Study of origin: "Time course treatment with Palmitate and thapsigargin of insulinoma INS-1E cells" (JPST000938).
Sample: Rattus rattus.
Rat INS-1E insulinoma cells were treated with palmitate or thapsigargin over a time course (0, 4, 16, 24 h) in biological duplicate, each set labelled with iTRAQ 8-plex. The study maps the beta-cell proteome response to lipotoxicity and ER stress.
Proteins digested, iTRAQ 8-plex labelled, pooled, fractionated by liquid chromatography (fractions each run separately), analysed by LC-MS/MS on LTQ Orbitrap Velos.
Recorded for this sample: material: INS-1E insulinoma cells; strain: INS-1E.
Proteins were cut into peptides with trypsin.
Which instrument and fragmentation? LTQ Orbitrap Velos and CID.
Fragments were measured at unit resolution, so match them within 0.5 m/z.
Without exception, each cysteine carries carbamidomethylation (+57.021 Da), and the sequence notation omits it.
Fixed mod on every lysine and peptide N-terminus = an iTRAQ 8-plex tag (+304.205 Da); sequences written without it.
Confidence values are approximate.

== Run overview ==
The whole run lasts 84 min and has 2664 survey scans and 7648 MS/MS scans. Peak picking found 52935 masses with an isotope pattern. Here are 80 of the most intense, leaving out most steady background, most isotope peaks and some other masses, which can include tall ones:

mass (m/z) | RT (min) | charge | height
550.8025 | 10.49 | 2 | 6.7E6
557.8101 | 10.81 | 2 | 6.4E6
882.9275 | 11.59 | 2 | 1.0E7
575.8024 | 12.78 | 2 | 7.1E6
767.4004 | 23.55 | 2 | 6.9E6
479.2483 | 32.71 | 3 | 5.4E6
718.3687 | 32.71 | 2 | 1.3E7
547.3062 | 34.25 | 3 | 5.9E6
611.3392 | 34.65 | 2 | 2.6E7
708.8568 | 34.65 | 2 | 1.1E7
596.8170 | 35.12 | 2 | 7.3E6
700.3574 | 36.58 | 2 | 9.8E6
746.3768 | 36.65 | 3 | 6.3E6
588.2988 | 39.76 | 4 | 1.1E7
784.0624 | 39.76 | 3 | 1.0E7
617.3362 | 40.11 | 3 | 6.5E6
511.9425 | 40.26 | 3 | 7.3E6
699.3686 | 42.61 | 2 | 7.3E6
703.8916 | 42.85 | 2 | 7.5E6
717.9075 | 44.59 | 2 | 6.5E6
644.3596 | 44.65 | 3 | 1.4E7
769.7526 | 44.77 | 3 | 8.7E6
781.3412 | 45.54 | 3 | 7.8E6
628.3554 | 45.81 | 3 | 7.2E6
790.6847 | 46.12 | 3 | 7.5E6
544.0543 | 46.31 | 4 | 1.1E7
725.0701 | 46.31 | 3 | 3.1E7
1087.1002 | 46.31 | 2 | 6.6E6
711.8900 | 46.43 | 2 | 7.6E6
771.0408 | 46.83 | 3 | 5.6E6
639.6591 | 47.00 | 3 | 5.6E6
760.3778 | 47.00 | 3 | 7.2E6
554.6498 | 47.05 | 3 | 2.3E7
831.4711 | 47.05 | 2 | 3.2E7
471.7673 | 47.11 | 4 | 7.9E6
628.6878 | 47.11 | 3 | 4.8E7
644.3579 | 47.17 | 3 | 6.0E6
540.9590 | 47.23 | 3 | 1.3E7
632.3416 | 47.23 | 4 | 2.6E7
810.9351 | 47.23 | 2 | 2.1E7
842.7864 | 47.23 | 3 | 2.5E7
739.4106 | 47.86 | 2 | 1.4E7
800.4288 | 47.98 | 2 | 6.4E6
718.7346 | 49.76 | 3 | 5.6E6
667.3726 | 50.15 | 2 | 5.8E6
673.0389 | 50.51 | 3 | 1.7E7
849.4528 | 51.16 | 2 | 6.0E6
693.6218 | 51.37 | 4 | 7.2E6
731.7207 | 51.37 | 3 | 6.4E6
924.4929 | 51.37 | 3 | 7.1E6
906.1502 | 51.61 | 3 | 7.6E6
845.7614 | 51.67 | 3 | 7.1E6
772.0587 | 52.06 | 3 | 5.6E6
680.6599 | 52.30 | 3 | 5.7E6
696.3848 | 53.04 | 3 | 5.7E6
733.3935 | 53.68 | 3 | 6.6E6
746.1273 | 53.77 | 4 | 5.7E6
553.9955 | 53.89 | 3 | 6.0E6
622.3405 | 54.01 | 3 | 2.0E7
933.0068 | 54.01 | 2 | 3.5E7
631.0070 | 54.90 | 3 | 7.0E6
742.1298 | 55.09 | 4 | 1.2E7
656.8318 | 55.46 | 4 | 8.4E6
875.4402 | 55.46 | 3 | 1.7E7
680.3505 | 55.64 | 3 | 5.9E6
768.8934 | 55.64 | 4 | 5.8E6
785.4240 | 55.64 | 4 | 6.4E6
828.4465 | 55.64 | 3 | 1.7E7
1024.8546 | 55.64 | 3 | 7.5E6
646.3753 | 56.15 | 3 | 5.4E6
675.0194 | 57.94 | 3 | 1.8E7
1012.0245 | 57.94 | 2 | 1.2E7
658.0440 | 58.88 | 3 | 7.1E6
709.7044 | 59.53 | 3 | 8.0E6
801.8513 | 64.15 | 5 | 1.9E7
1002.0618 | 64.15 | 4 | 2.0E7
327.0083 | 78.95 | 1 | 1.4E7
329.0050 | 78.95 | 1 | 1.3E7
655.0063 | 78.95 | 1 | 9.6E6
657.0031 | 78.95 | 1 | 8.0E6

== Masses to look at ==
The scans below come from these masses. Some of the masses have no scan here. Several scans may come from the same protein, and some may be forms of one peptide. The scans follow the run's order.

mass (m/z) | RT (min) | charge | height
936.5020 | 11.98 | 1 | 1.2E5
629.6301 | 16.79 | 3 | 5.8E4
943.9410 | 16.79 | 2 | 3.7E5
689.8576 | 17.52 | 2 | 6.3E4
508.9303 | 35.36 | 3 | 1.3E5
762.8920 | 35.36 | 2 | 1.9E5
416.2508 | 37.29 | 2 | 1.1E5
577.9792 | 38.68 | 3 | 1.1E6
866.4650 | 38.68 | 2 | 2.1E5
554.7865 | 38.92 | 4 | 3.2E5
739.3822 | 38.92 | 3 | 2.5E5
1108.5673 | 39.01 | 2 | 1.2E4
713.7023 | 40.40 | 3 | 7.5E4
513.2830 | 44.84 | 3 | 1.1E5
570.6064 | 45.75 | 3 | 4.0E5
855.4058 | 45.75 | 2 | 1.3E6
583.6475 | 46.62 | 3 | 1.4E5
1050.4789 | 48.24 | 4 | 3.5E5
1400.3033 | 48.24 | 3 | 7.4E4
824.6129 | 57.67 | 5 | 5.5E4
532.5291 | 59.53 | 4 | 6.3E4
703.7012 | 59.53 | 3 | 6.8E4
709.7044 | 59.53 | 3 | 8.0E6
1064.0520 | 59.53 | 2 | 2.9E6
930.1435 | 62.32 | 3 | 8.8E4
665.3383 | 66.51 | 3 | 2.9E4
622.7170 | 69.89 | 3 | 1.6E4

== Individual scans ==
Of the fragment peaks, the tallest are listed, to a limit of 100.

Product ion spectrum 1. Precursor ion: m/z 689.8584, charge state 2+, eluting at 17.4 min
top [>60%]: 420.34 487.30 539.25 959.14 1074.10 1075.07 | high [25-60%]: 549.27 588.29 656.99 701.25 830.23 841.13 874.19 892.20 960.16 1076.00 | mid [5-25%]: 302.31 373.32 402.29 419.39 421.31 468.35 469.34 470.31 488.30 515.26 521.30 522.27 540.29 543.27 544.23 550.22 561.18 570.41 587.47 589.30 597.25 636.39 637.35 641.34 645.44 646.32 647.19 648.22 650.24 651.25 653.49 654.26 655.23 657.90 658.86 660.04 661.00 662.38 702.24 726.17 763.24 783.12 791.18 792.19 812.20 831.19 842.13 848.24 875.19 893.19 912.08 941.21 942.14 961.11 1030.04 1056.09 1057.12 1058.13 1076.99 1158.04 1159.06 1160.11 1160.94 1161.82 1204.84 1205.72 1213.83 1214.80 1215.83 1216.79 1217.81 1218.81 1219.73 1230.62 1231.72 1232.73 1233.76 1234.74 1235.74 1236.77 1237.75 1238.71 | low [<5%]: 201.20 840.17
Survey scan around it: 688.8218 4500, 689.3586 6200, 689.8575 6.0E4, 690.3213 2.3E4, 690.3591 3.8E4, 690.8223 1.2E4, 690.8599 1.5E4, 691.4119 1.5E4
Rank 1: DEELTPSQR - confident
Protein: Membrane-bound glycerophospholipid O-acyltransferase 2 (Mboat2, Q3T1J2, Rattus norvegicus)
What each peak is:
* 420.34 = b1
* 421.31 = b1 iso1
* 487.30 = y4
* 488.30 = y4 iso1
* 521.30 = a2
* 549.27 = b2
* 550.22 = b2 iso1
* 588.29 = y5
* 589.30 = y5 iso1
* 650.24 = a3
* 701.25 = y6
* 702.24 = y6 iso1
* 763.24 = a4
* 791.18 = b4
* 792.19 = b4 iso1
* 812.20 = y7-H2O
* 830.23 = y7
* 831.19 = y7 iso1
* 874.19 = b5-H2O
* 875.19 = b5-H2O iso1
* 892.20 = b5
* 893.19 = b5 iso1
* 959.14 = y8
* 960.16 = y8 iso1

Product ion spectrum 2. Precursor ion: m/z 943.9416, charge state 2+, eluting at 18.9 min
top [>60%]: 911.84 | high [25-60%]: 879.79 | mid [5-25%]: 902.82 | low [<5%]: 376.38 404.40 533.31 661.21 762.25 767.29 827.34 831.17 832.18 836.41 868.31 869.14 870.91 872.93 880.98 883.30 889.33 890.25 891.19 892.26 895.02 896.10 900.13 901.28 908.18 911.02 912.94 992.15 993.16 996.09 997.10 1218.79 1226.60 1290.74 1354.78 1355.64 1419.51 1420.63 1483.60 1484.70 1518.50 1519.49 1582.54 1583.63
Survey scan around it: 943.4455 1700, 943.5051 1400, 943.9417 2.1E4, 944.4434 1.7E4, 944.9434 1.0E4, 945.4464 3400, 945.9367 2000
Rank 1: VEQTETPEM(ox)M(ox)EAR - fairly confident
Protein: DNA mismatch repair protein (Msh6, D4A0U9, Rattus norvegicus)
What each peak is:
* 404.40 = b1
* 533.31 = b2
* 661.21 = b3
* 1483.60 = y12
* 1484.70 = y12 iso1

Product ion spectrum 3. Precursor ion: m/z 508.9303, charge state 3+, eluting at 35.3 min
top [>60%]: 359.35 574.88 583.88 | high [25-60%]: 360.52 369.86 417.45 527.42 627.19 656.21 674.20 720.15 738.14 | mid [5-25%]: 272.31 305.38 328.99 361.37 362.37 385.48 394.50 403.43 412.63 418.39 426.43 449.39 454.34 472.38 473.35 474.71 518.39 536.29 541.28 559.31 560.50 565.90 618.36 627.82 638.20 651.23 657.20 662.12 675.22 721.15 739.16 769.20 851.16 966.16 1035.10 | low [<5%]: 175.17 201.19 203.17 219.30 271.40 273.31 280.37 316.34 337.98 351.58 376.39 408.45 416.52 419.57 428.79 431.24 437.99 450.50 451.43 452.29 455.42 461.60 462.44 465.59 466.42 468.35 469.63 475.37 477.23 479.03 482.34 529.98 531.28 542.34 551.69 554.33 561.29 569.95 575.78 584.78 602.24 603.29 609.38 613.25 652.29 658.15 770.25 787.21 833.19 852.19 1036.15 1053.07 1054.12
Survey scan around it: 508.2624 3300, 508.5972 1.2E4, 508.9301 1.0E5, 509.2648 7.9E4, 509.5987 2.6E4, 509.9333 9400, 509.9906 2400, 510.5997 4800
Rank 1: GSSDSLDSLSPR - confident
Protein: Neurabin-1 (Ppp1r9a, O35867, Rattus norvegicus)
What each peak is:
* 175.17 = y1
* 272.31 = y2
* 359.35 = y3
* 360.52 = y3 iso1
* 362.37 = b1
* 369.86 = b5++
* 417.45 = b6-H2O++
* 426.43 = b6++
* 449.39 = b2
* 450.50 = b2 iso1
* 472.38 = y4
* 473.35 = y4 iso1
* 474.71 = b7-H2O++
* 518.39 = b8-H2O++ or b3-H2O
* 527.42 = b8++
* 536.29 = b3
* 541.28 = y5-H2O
* 559.31 = y5
* 574.88 = b9-H2O++
* 583.88 = b9++
* 618.36 = b10-H2O++
* 627.19 = b10++
* 651.23 = b4
* 652.29 = b4 iso1
* 674.20 = y6
* 675.22 = y6 iso1
* 738.14 = b5
* 739.16 = b5 iso1

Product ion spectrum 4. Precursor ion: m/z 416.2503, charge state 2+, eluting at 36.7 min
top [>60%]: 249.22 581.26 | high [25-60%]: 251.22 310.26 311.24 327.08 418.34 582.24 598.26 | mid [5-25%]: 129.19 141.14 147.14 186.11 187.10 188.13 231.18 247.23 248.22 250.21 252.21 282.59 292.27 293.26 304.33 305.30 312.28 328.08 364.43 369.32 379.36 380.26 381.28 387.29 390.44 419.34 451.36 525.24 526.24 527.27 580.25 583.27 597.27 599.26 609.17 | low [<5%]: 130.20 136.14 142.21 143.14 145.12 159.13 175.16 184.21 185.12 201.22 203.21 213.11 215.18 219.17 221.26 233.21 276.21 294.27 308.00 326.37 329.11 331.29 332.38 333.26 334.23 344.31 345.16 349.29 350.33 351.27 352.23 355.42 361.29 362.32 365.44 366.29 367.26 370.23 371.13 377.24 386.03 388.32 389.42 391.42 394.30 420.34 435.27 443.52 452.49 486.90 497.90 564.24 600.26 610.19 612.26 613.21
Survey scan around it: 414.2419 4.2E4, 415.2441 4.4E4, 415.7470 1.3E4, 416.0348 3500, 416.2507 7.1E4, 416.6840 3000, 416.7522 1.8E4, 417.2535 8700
Rank 1: no peptide assigned

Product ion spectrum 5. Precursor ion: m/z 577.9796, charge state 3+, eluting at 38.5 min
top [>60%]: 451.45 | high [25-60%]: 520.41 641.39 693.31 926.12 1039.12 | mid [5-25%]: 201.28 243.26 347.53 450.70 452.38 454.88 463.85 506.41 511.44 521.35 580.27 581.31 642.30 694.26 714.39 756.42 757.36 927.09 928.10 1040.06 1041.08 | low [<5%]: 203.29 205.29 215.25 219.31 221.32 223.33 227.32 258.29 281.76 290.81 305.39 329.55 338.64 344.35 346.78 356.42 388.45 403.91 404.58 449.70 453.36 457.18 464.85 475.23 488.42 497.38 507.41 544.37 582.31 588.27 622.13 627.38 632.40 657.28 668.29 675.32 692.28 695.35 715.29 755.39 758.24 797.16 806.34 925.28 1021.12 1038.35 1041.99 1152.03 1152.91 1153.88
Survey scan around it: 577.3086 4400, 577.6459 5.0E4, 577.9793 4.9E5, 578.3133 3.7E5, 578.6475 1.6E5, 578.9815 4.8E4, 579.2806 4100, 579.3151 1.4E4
Rank 1: M(ox)TDEEILEK - confident
Protein: Serine/threonine-protein kinase PAK 3 (Pak3, Q62829, Rattus norvegicus)
What each peak is:
* 290.81 = y2++
* 347.53 = y3++
* 403.91 = y4++
* 451.45 = y1
* 452.38 = y1 iso1
* 454.88 = b5-H2O++
* 463.85 = b5++
* 520.41 = b6++
* 580.27 = y2
* 581.31 = y2 iso1
* 641.39 = b8++
* 668.29 = b3
* 675.32 = y3-H2O
* 693.31 = y3
* 694.26 = y3 iso1
* 797.16 = b4
* 806.34 = y4
* 926.12 = b5
* 927.09 = b5 iso1
* 1039.12 = b6
* 1040.06 = b6 iso1

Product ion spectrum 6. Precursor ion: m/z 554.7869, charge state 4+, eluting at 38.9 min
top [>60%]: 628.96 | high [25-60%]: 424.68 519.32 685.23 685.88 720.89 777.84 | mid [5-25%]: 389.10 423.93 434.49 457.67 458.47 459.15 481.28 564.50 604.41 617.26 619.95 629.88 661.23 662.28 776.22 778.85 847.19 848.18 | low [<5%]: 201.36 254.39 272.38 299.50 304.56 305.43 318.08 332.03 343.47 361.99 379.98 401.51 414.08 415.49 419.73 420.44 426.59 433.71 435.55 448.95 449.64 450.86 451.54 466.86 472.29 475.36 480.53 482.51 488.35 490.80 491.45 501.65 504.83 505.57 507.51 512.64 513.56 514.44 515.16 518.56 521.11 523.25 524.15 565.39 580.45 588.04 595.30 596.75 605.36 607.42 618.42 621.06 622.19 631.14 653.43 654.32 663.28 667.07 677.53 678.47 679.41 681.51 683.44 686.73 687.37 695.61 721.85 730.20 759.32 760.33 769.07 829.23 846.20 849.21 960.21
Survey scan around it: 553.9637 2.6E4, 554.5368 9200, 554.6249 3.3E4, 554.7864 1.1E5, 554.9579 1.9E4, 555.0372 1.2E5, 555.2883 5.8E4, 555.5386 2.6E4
Rank 1: EDINAIEM(ox)EEDKR - confident
Protein: RNA-binding protein 25 (Rbm25, A0A8I6GMR5, Rattus norvegicus)
What each peak is:
* 519.32 = y10+++
* 521.11 = a2
* 564.50 = y6++
* 607.42 = y2
* 619.95 = y7-H2O++
* 628.96 = y7++
* 662.28 = b3
* 663.28 = b3 iso1
* 685.23 = y8++
* 720.89 = y9++
* 776.22 = b4
* 777.84 = y10++
* 847.19 = b5
* 848.18 = b5 iso1

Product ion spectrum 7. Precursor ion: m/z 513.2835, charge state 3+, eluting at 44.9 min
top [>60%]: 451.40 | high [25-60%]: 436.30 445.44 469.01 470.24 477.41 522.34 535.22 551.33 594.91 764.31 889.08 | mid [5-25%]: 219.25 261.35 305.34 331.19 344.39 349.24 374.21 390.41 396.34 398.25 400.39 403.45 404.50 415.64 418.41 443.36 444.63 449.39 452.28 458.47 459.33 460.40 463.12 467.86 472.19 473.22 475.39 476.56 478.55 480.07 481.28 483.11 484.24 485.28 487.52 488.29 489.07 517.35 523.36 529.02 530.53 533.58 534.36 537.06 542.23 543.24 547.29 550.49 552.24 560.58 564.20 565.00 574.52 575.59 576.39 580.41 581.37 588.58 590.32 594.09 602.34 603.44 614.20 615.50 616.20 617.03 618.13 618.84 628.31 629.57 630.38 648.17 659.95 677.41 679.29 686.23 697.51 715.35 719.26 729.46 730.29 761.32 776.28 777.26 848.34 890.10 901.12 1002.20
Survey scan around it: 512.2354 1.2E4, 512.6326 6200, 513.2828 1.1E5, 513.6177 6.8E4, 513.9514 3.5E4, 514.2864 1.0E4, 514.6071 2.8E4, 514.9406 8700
Rank 1: EDEVLLVSSSR - fairly confident
Protein: Diphosphoinositol polyphosphate phosphohydrolase 3-alpha (Nudt11, D3ZYH3, Rattus norvegicus)
What each peak is:
* 445.44 = b5++
* 535.22 = y5
* 594.91 = b8++
* 648.17 = y6
* 761.32 = y7

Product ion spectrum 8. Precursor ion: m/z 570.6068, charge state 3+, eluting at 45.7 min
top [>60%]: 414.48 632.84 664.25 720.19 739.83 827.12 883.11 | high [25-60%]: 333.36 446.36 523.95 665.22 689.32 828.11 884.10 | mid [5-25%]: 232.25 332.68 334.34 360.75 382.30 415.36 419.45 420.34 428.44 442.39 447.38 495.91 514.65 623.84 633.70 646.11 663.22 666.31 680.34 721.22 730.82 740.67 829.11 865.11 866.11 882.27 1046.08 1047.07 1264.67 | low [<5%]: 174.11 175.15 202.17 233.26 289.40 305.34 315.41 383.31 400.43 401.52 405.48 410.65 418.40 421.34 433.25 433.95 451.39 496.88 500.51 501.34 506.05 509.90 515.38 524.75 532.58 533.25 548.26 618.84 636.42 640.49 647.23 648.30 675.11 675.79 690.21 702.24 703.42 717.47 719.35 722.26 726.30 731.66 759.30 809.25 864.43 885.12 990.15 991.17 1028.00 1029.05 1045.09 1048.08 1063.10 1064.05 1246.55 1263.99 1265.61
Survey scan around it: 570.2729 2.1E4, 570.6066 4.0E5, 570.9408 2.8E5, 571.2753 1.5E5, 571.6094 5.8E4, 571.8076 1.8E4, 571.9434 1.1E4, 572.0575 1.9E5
Rank 1: DQDGYYW(diox)ITGR - fairly confident
Protein: Propionate--CoA ligase (Acss2, A0A8I6GJ11, Rattus norvegicus)
What each peak is:
* 232.25 = y2
* 332.68 = y5++
* 414.48 = y6++
* 442.39 = b5++
* 446.36 = y4
* 447.38 = y4 iso1
* 495.91 = y7++
* 523.95 = b6++
* 548.26 = b2
* 623.84 = b7-H2O++
* 632.84 = b7++
* 663.22 = b3
* 664.25 = y5
* 665.22 = y5 iso1
* 680.34 = b8-H2O++
* 689.32 = b8++
* 720.19 = b4
* 721.22 = b4 iso1
* 730.82 = b9-H2O++
* 739.83 = b9++
* 827.12 = y6
* 828.11 = y6 iso1
* 1246.55 = b7-H2O
* 1264.67 = b7
* 1265.61 = b7 iso1

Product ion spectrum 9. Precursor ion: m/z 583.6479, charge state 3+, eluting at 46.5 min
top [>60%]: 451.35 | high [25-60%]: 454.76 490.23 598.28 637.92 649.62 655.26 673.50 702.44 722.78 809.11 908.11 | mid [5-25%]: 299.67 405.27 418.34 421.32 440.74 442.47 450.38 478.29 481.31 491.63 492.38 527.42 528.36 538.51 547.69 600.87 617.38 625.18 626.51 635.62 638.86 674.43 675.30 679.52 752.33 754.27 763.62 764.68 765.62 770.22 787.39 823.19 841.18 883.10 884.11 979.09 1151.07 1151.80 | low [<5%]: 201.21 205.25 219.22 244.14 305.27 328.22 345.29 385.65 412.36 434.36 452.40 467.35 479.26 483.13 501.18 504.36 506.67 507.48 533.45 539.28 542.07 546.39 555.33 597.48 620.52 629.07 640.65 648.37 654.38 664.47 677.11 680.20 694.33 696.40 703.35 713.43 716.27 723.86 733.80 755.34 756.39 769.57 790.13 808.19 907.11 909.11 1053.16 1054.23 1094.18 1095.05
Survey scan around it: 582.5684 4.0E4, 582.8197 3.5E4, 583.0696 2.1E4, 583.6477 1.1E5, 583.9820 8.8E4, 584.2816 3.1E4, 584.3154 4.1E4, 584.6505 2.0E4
Rank 1: LM(ox)EDVADGFK - confident
Protein: DNA mismatch repair protein (Msh6, D4A0U9, Rattus norvegicus)
What each peak is:
* 405.27 = b4++
* 418.34 = b1
* 451.35 = y1
* 452.40 = y1 iso1
* 454.76 = b5++
* 490.23 = b6++
* 547.69 = b7++
* 598.28 = y2
* 649.62 = b9++
* 655.26 = y3
* 694.33 = b3
* 752.33 = y4-H2O
* 770.22 = y4
* 809.11 = b4
* 841.18 = y5
* 908.11 = b5
* 909.11 = b5 iso1

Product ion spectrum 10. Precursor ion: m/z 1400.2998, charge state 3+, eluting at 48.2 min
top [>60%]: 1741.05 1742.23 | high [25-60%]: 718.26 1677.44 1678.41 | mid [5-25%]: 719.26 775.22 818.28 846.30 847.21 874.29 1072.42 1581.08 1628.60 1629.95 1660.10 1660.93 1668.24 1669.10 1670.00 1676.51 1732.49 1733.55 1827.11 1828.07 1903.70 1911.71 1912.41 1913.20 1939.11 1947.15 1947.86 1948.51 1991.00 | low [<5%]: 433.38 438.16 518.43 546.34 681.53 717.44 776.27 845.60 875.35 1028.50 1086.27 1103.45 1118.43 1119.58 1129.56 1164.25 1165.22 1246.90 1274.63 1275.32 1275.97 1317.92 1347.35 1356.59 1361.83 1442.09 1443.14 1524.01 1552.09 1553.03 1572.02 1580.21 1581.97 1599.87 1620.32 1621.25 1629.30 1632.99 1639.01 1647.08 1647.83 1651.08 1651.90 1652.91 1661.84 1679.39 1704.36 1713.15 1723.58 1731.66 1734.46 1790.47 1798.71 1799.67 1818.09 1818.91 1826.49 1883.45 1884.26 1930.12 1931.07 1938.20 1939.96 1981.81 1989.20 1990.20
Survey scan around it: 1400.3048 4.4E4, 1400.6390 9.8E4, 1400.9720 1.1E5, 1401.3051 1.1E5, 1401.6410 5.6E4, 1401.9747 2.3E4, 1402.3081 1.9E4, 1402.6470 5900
Rank 1: AGLGDGAPPGGYGNYGYANSGYNACEEENDRLTESLR - confident
Protein: BET1 homolog (Bet1, Q62896, Rattus norvegicus)
What each peak is:
* 546.34 = b3
* 718.26 = y6 or b5
* 775.22 = b6
* 776.27 = b6 iso1
* 846.30 = b7
* 847.21 = b7 iso1
* 874.29 = y7
* 875.35 = y7 iso1
* 1274.63 = y22++
* 1580.21 = y28++
* 1628.60 = y29++
* 1668.24 = y30-H2O++
* 1677.44 = y30++
* 1741.05 = y32++ or b31++
* 1798.71 = y33++
* 1827.11 = y34++
* 1912.41 = y36++
* 1947.15 = b35-H2O++

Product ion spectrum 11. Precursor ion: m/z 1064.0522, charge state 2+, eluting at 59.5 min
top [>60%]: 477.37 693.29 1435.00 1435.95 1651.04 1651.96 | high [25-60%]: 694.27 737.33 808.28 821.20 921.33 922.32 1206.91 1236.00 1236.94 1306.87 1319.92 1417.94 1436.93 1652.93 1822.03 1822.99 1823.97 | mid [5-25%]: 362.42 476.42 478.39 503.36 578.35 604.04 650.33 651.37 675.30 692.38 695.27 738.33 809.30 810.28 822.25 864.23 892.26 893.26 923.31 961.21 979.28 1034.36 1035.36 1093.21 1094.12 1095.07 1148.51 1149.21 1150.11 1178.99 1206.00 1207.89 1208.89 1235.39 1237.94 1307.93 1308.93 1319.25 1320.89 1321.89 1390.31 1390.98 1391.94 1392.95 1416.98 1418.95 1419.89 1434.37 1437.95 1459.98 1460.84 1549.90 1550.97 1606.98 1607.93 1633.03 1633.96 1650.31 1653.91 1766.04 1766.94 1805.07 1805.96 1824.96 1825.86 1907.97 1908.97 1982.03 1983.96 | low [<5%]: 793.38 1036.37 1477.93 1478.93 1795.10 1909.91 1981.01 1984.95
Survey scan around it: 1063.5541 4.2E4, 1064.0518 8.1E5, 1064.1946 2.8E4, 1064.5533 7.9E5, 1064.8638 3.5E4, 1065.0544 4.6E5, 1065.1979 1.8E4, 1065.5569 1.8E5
Rank 1: GDTDQASNILASFGLSAR - confident
Protein: Matrin-3 (Matr3, P43244, Rattus norvegicus)
What each peak is:
* 362.42 = b1
* 477.37 = b2
* 478.39 = b2 iso1
* 503.36 = y5
* 578.35 = b3
* 650.33 = y6
* 651.37 = y6 iso1
* 675.30 = b4-H2O
* 693.29 = b4
* 694.27 = b4 iso1
* 737.33 = y7
* 738.33 = y7 iso1
* 793.38 = a5
* 808.28 = y8
* 809.30 = y8 iso1
* 921.33 = y9
* 922.32 = y9 iso1
* 1206.91 = b9
* 1207.89 = b9 iso1
* 1236.00 = y12
* 1236.94 = y12 iso1
* 1306.87 = y13
* 1307.93 = y13 iso1
* 1319.92 = b10
* 1320.89 = b10 iso1
* 1390.98 = b11
* 1391.94 = b11 iso1
* 1416.98 = y14-H2O
* 1417.94 = y14-NH3
* 1418.95 = y14-NH3 iso1
* 1435.00 = y14
* 1435.95 = y14 iso1
* 1459.98 = b12-H2O
* 1477.93 = b12
* 1478.93 = b12 iso1
* 1549.90 = y15
* 1550.97 = y15 iso1
* 1606.98 = b13-H2O
* 1607.93 = b13-NH3
* 1633.03 = y16-H2O
* 1633.96 = y16-NH3
* 1651.04 = y16
* 1651.96 = y16 iso1
* 1766.04 = y17
* 1766.94 = y17 iso1
* 1795.10 = b15

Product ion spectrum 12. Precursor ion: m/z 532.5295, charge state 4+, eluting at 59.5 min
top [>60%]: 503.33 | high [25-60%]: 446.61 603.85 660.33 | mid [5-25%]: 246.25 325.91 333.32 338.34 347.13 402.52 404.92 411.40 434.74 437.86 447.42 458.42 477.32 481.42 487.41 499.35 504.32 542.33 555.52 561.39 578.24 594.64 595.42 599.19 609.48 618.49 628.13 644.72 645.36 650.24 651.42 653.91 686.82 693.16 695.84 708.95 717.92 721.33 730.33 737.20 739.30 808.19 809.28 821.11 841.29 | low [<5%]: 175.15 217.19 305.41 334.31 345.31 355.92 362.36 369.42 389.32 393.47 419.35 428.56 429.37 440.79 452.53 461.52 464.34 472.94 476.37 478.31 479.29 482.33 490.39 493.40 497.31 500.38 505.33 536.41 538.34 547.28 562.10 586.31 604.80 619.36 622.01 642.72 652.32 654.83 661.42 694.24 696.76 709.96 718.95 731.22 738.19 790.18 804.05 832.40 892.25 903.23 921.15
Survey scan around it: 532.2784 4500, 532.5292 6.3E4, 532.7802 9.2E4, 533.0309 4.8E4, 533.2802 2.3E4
Same neutral mass as scan 11, in a different charge state and at about the same time. Shared peaks include scan 11's b2, b3, b4, y5, y6, y7 and y8.
Rank 1: GDTDQASNILASFGLSAR - confident
Protein: Matrin-3 (Matr3, P43244, Rattus norvegicus)
What each peak is:
* 175.15 = y1
* 246.25 = y2
* 333.32 = y3
* 446.61 = b6++ or y4
* 477.32 = b2
* 478.31 = b2 iso1
* 503.33 = y5
* 504.32 = y5 iso1
* 578.24 = b3
* 603.85 = b9++
* 609.48 = y12-H2O++
* 618.49 = y12++
* 650.24 = y6
* 651.42 = b10-H2O++
* 653.91 = y13++
* 660.33 = b10++
* 693.16 = b4
* 694.24 = b4 iso1
* 695.84 = b11++
* 717.92 = y14++
* 730.33 = b12-H2O++
* 737.20 = y7
* 738.19 = y7 iso1
* 739.30 = b12++
* 808.19 = y8
* 809.28 = y8 iso1
* 841.29 = b14++

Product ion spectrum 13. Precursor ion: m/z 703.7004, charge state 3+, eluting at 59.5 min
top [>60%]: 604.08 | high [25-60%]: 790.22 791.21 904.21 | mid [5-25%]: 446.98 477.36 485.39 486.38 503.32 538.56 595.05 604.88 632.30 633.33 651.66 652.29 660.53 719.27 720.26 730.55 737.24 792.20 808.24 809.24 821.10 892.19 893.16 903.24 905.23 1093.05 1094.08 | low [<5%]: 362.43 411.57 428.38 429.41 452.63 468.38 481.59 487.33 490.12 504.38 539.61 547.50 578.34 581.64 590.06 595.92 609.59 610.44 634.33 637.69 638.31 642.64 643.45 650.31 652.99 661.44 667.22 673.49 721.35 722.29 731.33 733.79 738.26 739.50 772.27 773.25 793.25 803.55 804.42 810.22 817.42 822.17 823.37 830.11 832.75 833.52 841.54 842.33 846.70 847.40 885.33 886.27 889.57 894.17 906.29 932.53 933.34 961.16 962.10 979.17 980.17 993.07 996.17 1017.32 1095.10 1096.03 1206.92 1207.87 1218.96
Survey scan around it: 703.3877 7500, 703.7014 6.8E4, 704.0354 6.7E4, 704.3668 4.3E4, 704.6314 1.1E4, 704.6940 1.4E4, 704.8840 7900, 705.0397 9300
Rank 1: unassigned

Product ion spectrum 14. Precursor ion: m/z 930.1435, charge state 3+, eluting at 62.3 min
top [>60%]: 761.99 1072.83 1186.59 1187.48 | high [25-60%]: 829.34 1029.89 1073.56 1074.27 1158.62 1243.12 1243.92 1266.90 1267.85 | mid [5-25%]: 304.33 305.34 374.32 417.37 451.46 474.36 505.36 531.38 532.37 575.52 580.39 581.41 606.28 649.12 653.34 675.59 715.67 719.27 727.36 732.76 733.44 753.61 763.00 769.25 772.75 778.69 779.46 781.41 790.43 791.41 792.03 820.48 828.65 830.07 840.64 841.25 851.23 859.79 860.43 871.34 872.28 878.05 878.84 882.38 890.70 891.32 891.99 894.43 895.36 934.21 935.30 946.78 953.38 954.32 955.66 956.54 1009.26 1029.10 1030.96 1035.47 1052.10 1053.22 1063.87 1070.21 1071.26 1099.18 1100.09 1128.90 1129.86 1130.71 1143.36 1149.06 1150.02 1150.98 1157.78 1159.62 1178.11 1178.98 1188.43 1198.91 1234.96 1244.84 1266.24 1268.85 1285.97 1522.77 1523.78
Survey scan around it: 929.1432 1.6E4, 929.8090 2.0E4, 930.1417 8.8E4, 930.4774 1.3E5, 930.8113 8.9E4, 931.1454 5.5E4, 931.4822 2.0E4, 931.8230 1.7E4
Rank 1: YILSDSSPVPEFPVAYLTSENR - fairly confident
Protein: Carnitine O-palmitoyltransferase 2, mitochondrial (Cpt2, P18886, Rattus norvegicus)
What each peak is:
* 505.36 = y4
* 581.41 = b2
* 606.28 = y5
* 649.12 = y11++
* 761.99 = y13++
* 820.48 = b12++
* 860.43 = y15++ or b13-H2O++
* 882.38 = y7
* 955.66 = a6
* 1186.59 = b19++
* 1266.90 = b9
* 1267.85 = b9 iso1
* 1522.77 = y13
* 1523.78 = y13 iso1

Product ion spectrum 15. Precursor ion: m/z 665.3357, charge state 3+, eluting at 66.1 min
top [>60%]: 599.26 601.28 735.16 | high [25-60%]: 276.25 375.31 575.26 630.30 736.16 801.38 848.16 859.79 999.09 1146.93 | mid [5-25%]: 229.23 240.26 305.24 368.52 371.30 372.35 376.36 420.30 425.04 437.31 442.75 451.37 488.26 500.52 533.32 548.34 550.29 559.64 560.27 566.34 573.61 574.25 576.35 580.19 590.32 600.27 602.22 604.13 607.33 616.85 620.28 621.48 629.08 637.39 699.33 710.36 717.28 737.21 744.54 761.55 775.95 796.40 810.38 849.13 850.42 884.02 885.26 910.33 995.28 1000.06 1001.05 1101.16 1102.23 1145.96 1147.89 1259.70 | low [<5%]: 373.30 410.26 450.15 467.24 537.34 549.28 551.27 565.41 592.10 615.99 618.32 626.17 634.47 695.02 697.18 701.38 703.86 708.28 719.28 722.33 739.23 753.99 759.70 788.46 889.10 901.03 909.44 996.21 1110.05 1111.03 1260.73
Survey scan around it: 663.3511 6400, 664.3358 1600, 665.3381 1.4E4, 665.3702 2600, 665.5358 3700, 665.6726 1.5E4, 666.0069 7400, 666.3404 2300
Rank 1: DLGFM(ox)DFICSLVTR - confident
Protein: HEAT repeat-containing protein 1 (Heatr1, M0R3U0, Rattus norvegicus)
What each peak is:
* 276.25 = y2
* 375.31 = y3
* 376.36 = y3 iso1
* 420.30 = b1
* 488.26 = y4
* 533.32 = b2
* 573.61 = b7++
* 575.26 = y5
* 576.35 = y5 iso1
* 590.32 = b3
* 621.48 = b8-H2O++
* 629.08 = y10++
* 630.30 = b8++
* 710.36 = b9++
* 717.28 = y6-H2O
* 719.28 = b4-H2O
* 735.16 = y6
* 736.16 = y6 iso1
* 801.38 = b11-H2O++
* 810.38 = b11++
* 848.16 = y7
* 849.13 = y7 iso1
* 859.79 = b12++
* 910.33 = b13++
* 1259.70 = b8
* 1260.73 = b8 iso1

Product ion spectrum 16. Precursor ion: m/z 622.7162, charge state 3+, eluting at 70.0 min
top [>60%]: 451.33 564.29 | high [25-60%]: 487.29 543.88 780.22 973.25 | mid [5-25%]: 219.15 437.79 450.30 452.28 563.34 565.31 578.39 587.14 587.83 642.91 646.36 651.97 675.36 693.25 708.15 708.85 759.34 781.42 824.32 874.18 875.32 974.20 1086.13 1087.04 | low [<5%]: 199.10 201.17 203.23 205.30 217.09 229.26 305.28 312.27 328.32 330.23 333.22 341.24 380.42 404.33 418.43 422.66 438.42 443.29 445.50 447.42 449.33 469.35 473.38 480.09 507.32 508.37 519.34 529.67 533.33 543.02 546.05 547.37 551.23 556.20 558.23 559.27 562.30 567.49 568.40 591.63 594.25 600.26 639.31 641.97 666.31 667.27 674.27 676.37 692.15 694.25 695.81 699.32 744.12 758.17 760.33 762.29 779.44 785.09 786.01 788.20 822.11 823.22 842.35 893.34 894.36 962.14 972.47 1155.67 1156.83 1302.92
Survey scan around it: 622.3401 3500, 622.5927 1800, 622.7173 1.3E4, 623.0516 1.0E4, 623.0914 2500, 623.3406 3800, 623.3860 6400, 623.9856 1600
Rank 1: LDILDVLSEIK - confident
Protein: Adenylosuccinate synthetase (Adss1, A0A8I6G9X7, Rattus norvegicus)
What each peak is:
* 437.79 = b5++
* 447.42 = y5++
* 451.33 = y1
* 452.28 = y1 iso1
* 487.29 = b6++
* 533.33 = b2
* 543.88 = b7++
* 564.29 = y2
* 565.31 = y2 iso1
* 578.39 = b8-H2O++
* 587.83 = b8++
* 642.91 = b9-H2O++
* 646.36 = b3
* 651.97 = b9++
* 675.36 = y3-H2O
* 676.37 = y3-H2O iso1
* 693.25 = y3
* 694.25 = y3 iso1
* 708.15 = b10++
* 759.34 = b4
* 760.33 = b4 iso1
* 762.29 = y4-H2O
* 780.22 = y4
* 781.42 = y4 iso1
* 874.18 = b5
* 875.32 = b5 iso1
* 893.34 = y5
* 894.36 = y5 iso1
* 973.25 = b6
* 974.20 = b6 iso1

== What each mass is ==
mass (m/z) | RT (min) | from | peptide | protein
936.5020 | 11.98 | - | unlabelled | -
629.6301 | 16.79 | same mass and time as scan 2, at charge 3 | VEQTETPEM(ox)M(ox)EAR | Msh6
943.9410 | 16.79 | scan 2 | VEQTETPEM(ox)M(ox)EAR | Msh6
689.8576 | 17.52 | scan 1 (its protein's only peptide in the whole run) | DEELTPSQR | Mboat2 (rests on one peptide)
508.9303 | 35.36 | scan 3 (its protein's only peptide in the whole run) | GSSDSLDSLSPR | Ppp1r9a (rests on one peptide)
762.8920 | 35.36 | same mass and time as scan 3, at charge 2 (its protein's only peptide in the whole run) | GSSDSLDSLSPR | Ppp1r9a (rests on one peptide)
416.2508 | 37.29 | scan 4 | unlabelled | -
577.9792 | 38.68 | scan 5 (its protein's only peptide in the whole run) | M(ox)TDEEILEK | Pak3 (rests on one peptide)
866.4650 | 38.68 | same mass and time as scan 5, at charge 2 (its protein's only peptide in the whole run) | M(ox)TDEEILEK | Pak3 (rests on one peptide)
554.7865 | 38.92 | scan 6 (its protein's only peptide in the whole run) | EDINAIEM(ox)EEDKR | Rbm25 (rests on one peptide)
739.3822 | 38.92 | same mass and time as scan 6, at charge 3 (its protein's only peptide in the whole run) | EDINAIEM(ox)EEDKR | Rbm25 (rests on one peptide)
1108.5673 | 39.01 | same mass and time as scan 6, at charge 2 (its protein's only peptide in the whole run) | EDINAIEM(ox)EEDKR | Rbm25 (rests on one peptide)
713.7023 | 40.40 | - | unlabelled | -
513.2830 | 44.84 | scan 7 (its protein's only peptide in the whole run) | EDEVLLVSSSR | Nudt11 (rests on one peptide)
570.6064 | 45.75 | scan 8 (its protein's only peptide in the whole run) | DQDGYYW(diox)ITGR | Acss2 (rests on one peptide)
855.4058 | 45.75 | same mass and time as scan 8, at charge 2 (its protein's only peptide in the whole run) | DQDGYYW(diox)ITGR | Acss2 (rests on one peptide)
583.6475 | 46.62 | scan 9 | LM(ox)EDVADGFK | Msh6
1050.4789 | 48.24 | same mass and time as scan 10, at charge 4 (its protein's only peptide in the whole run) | AGLGDGAPPGGYGNYGYANSGYNACEEENDRLTESLR | Bet1 (rests on one peptide)
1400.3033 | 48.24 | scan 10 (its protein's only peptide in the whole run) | AGLGDGAPPGGYGNYGYANSGYNACEEENDRLTESLR | Bet1 (rests on one peptide)
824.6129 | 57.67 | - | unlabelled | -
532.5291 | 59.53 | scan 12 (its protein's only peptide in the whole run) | GDTDQASNILASFGLSAR | Matr3 (rests on one peptide)
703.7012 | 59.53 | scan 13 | unlabelled | -
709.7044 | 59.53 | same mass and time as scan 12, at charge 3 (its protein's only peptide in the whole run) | GDTDQASNILASFGLSAR | Matr3 (rests on one peptide)
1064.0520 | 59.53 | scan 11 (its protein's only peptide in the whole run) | GDTDQASNILASFGLSAR | Matr3 (rests on one peptide)
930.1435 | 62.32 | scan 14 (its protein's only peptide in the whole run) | YILSDSSPVPEFPVAYLTSENR | Cpt2 (rests on one peptide)
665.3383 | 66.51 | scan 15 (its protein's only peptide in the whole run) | DLGFM(ox)DFICSLVTR | Heatr1 (rests on one peptide)
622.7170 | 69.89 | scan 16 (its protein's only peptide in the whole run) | LDILDVLSEIK | Adss1 (rests on one peptide)

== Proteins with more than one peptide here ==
- Scans 2 and 9: 2 peptides of DNA mismatch repair protein (Msh6, D4A0U9, Rattus norvegicus). These scans cover residues 565-577 and 954-963 of its 1441 residues.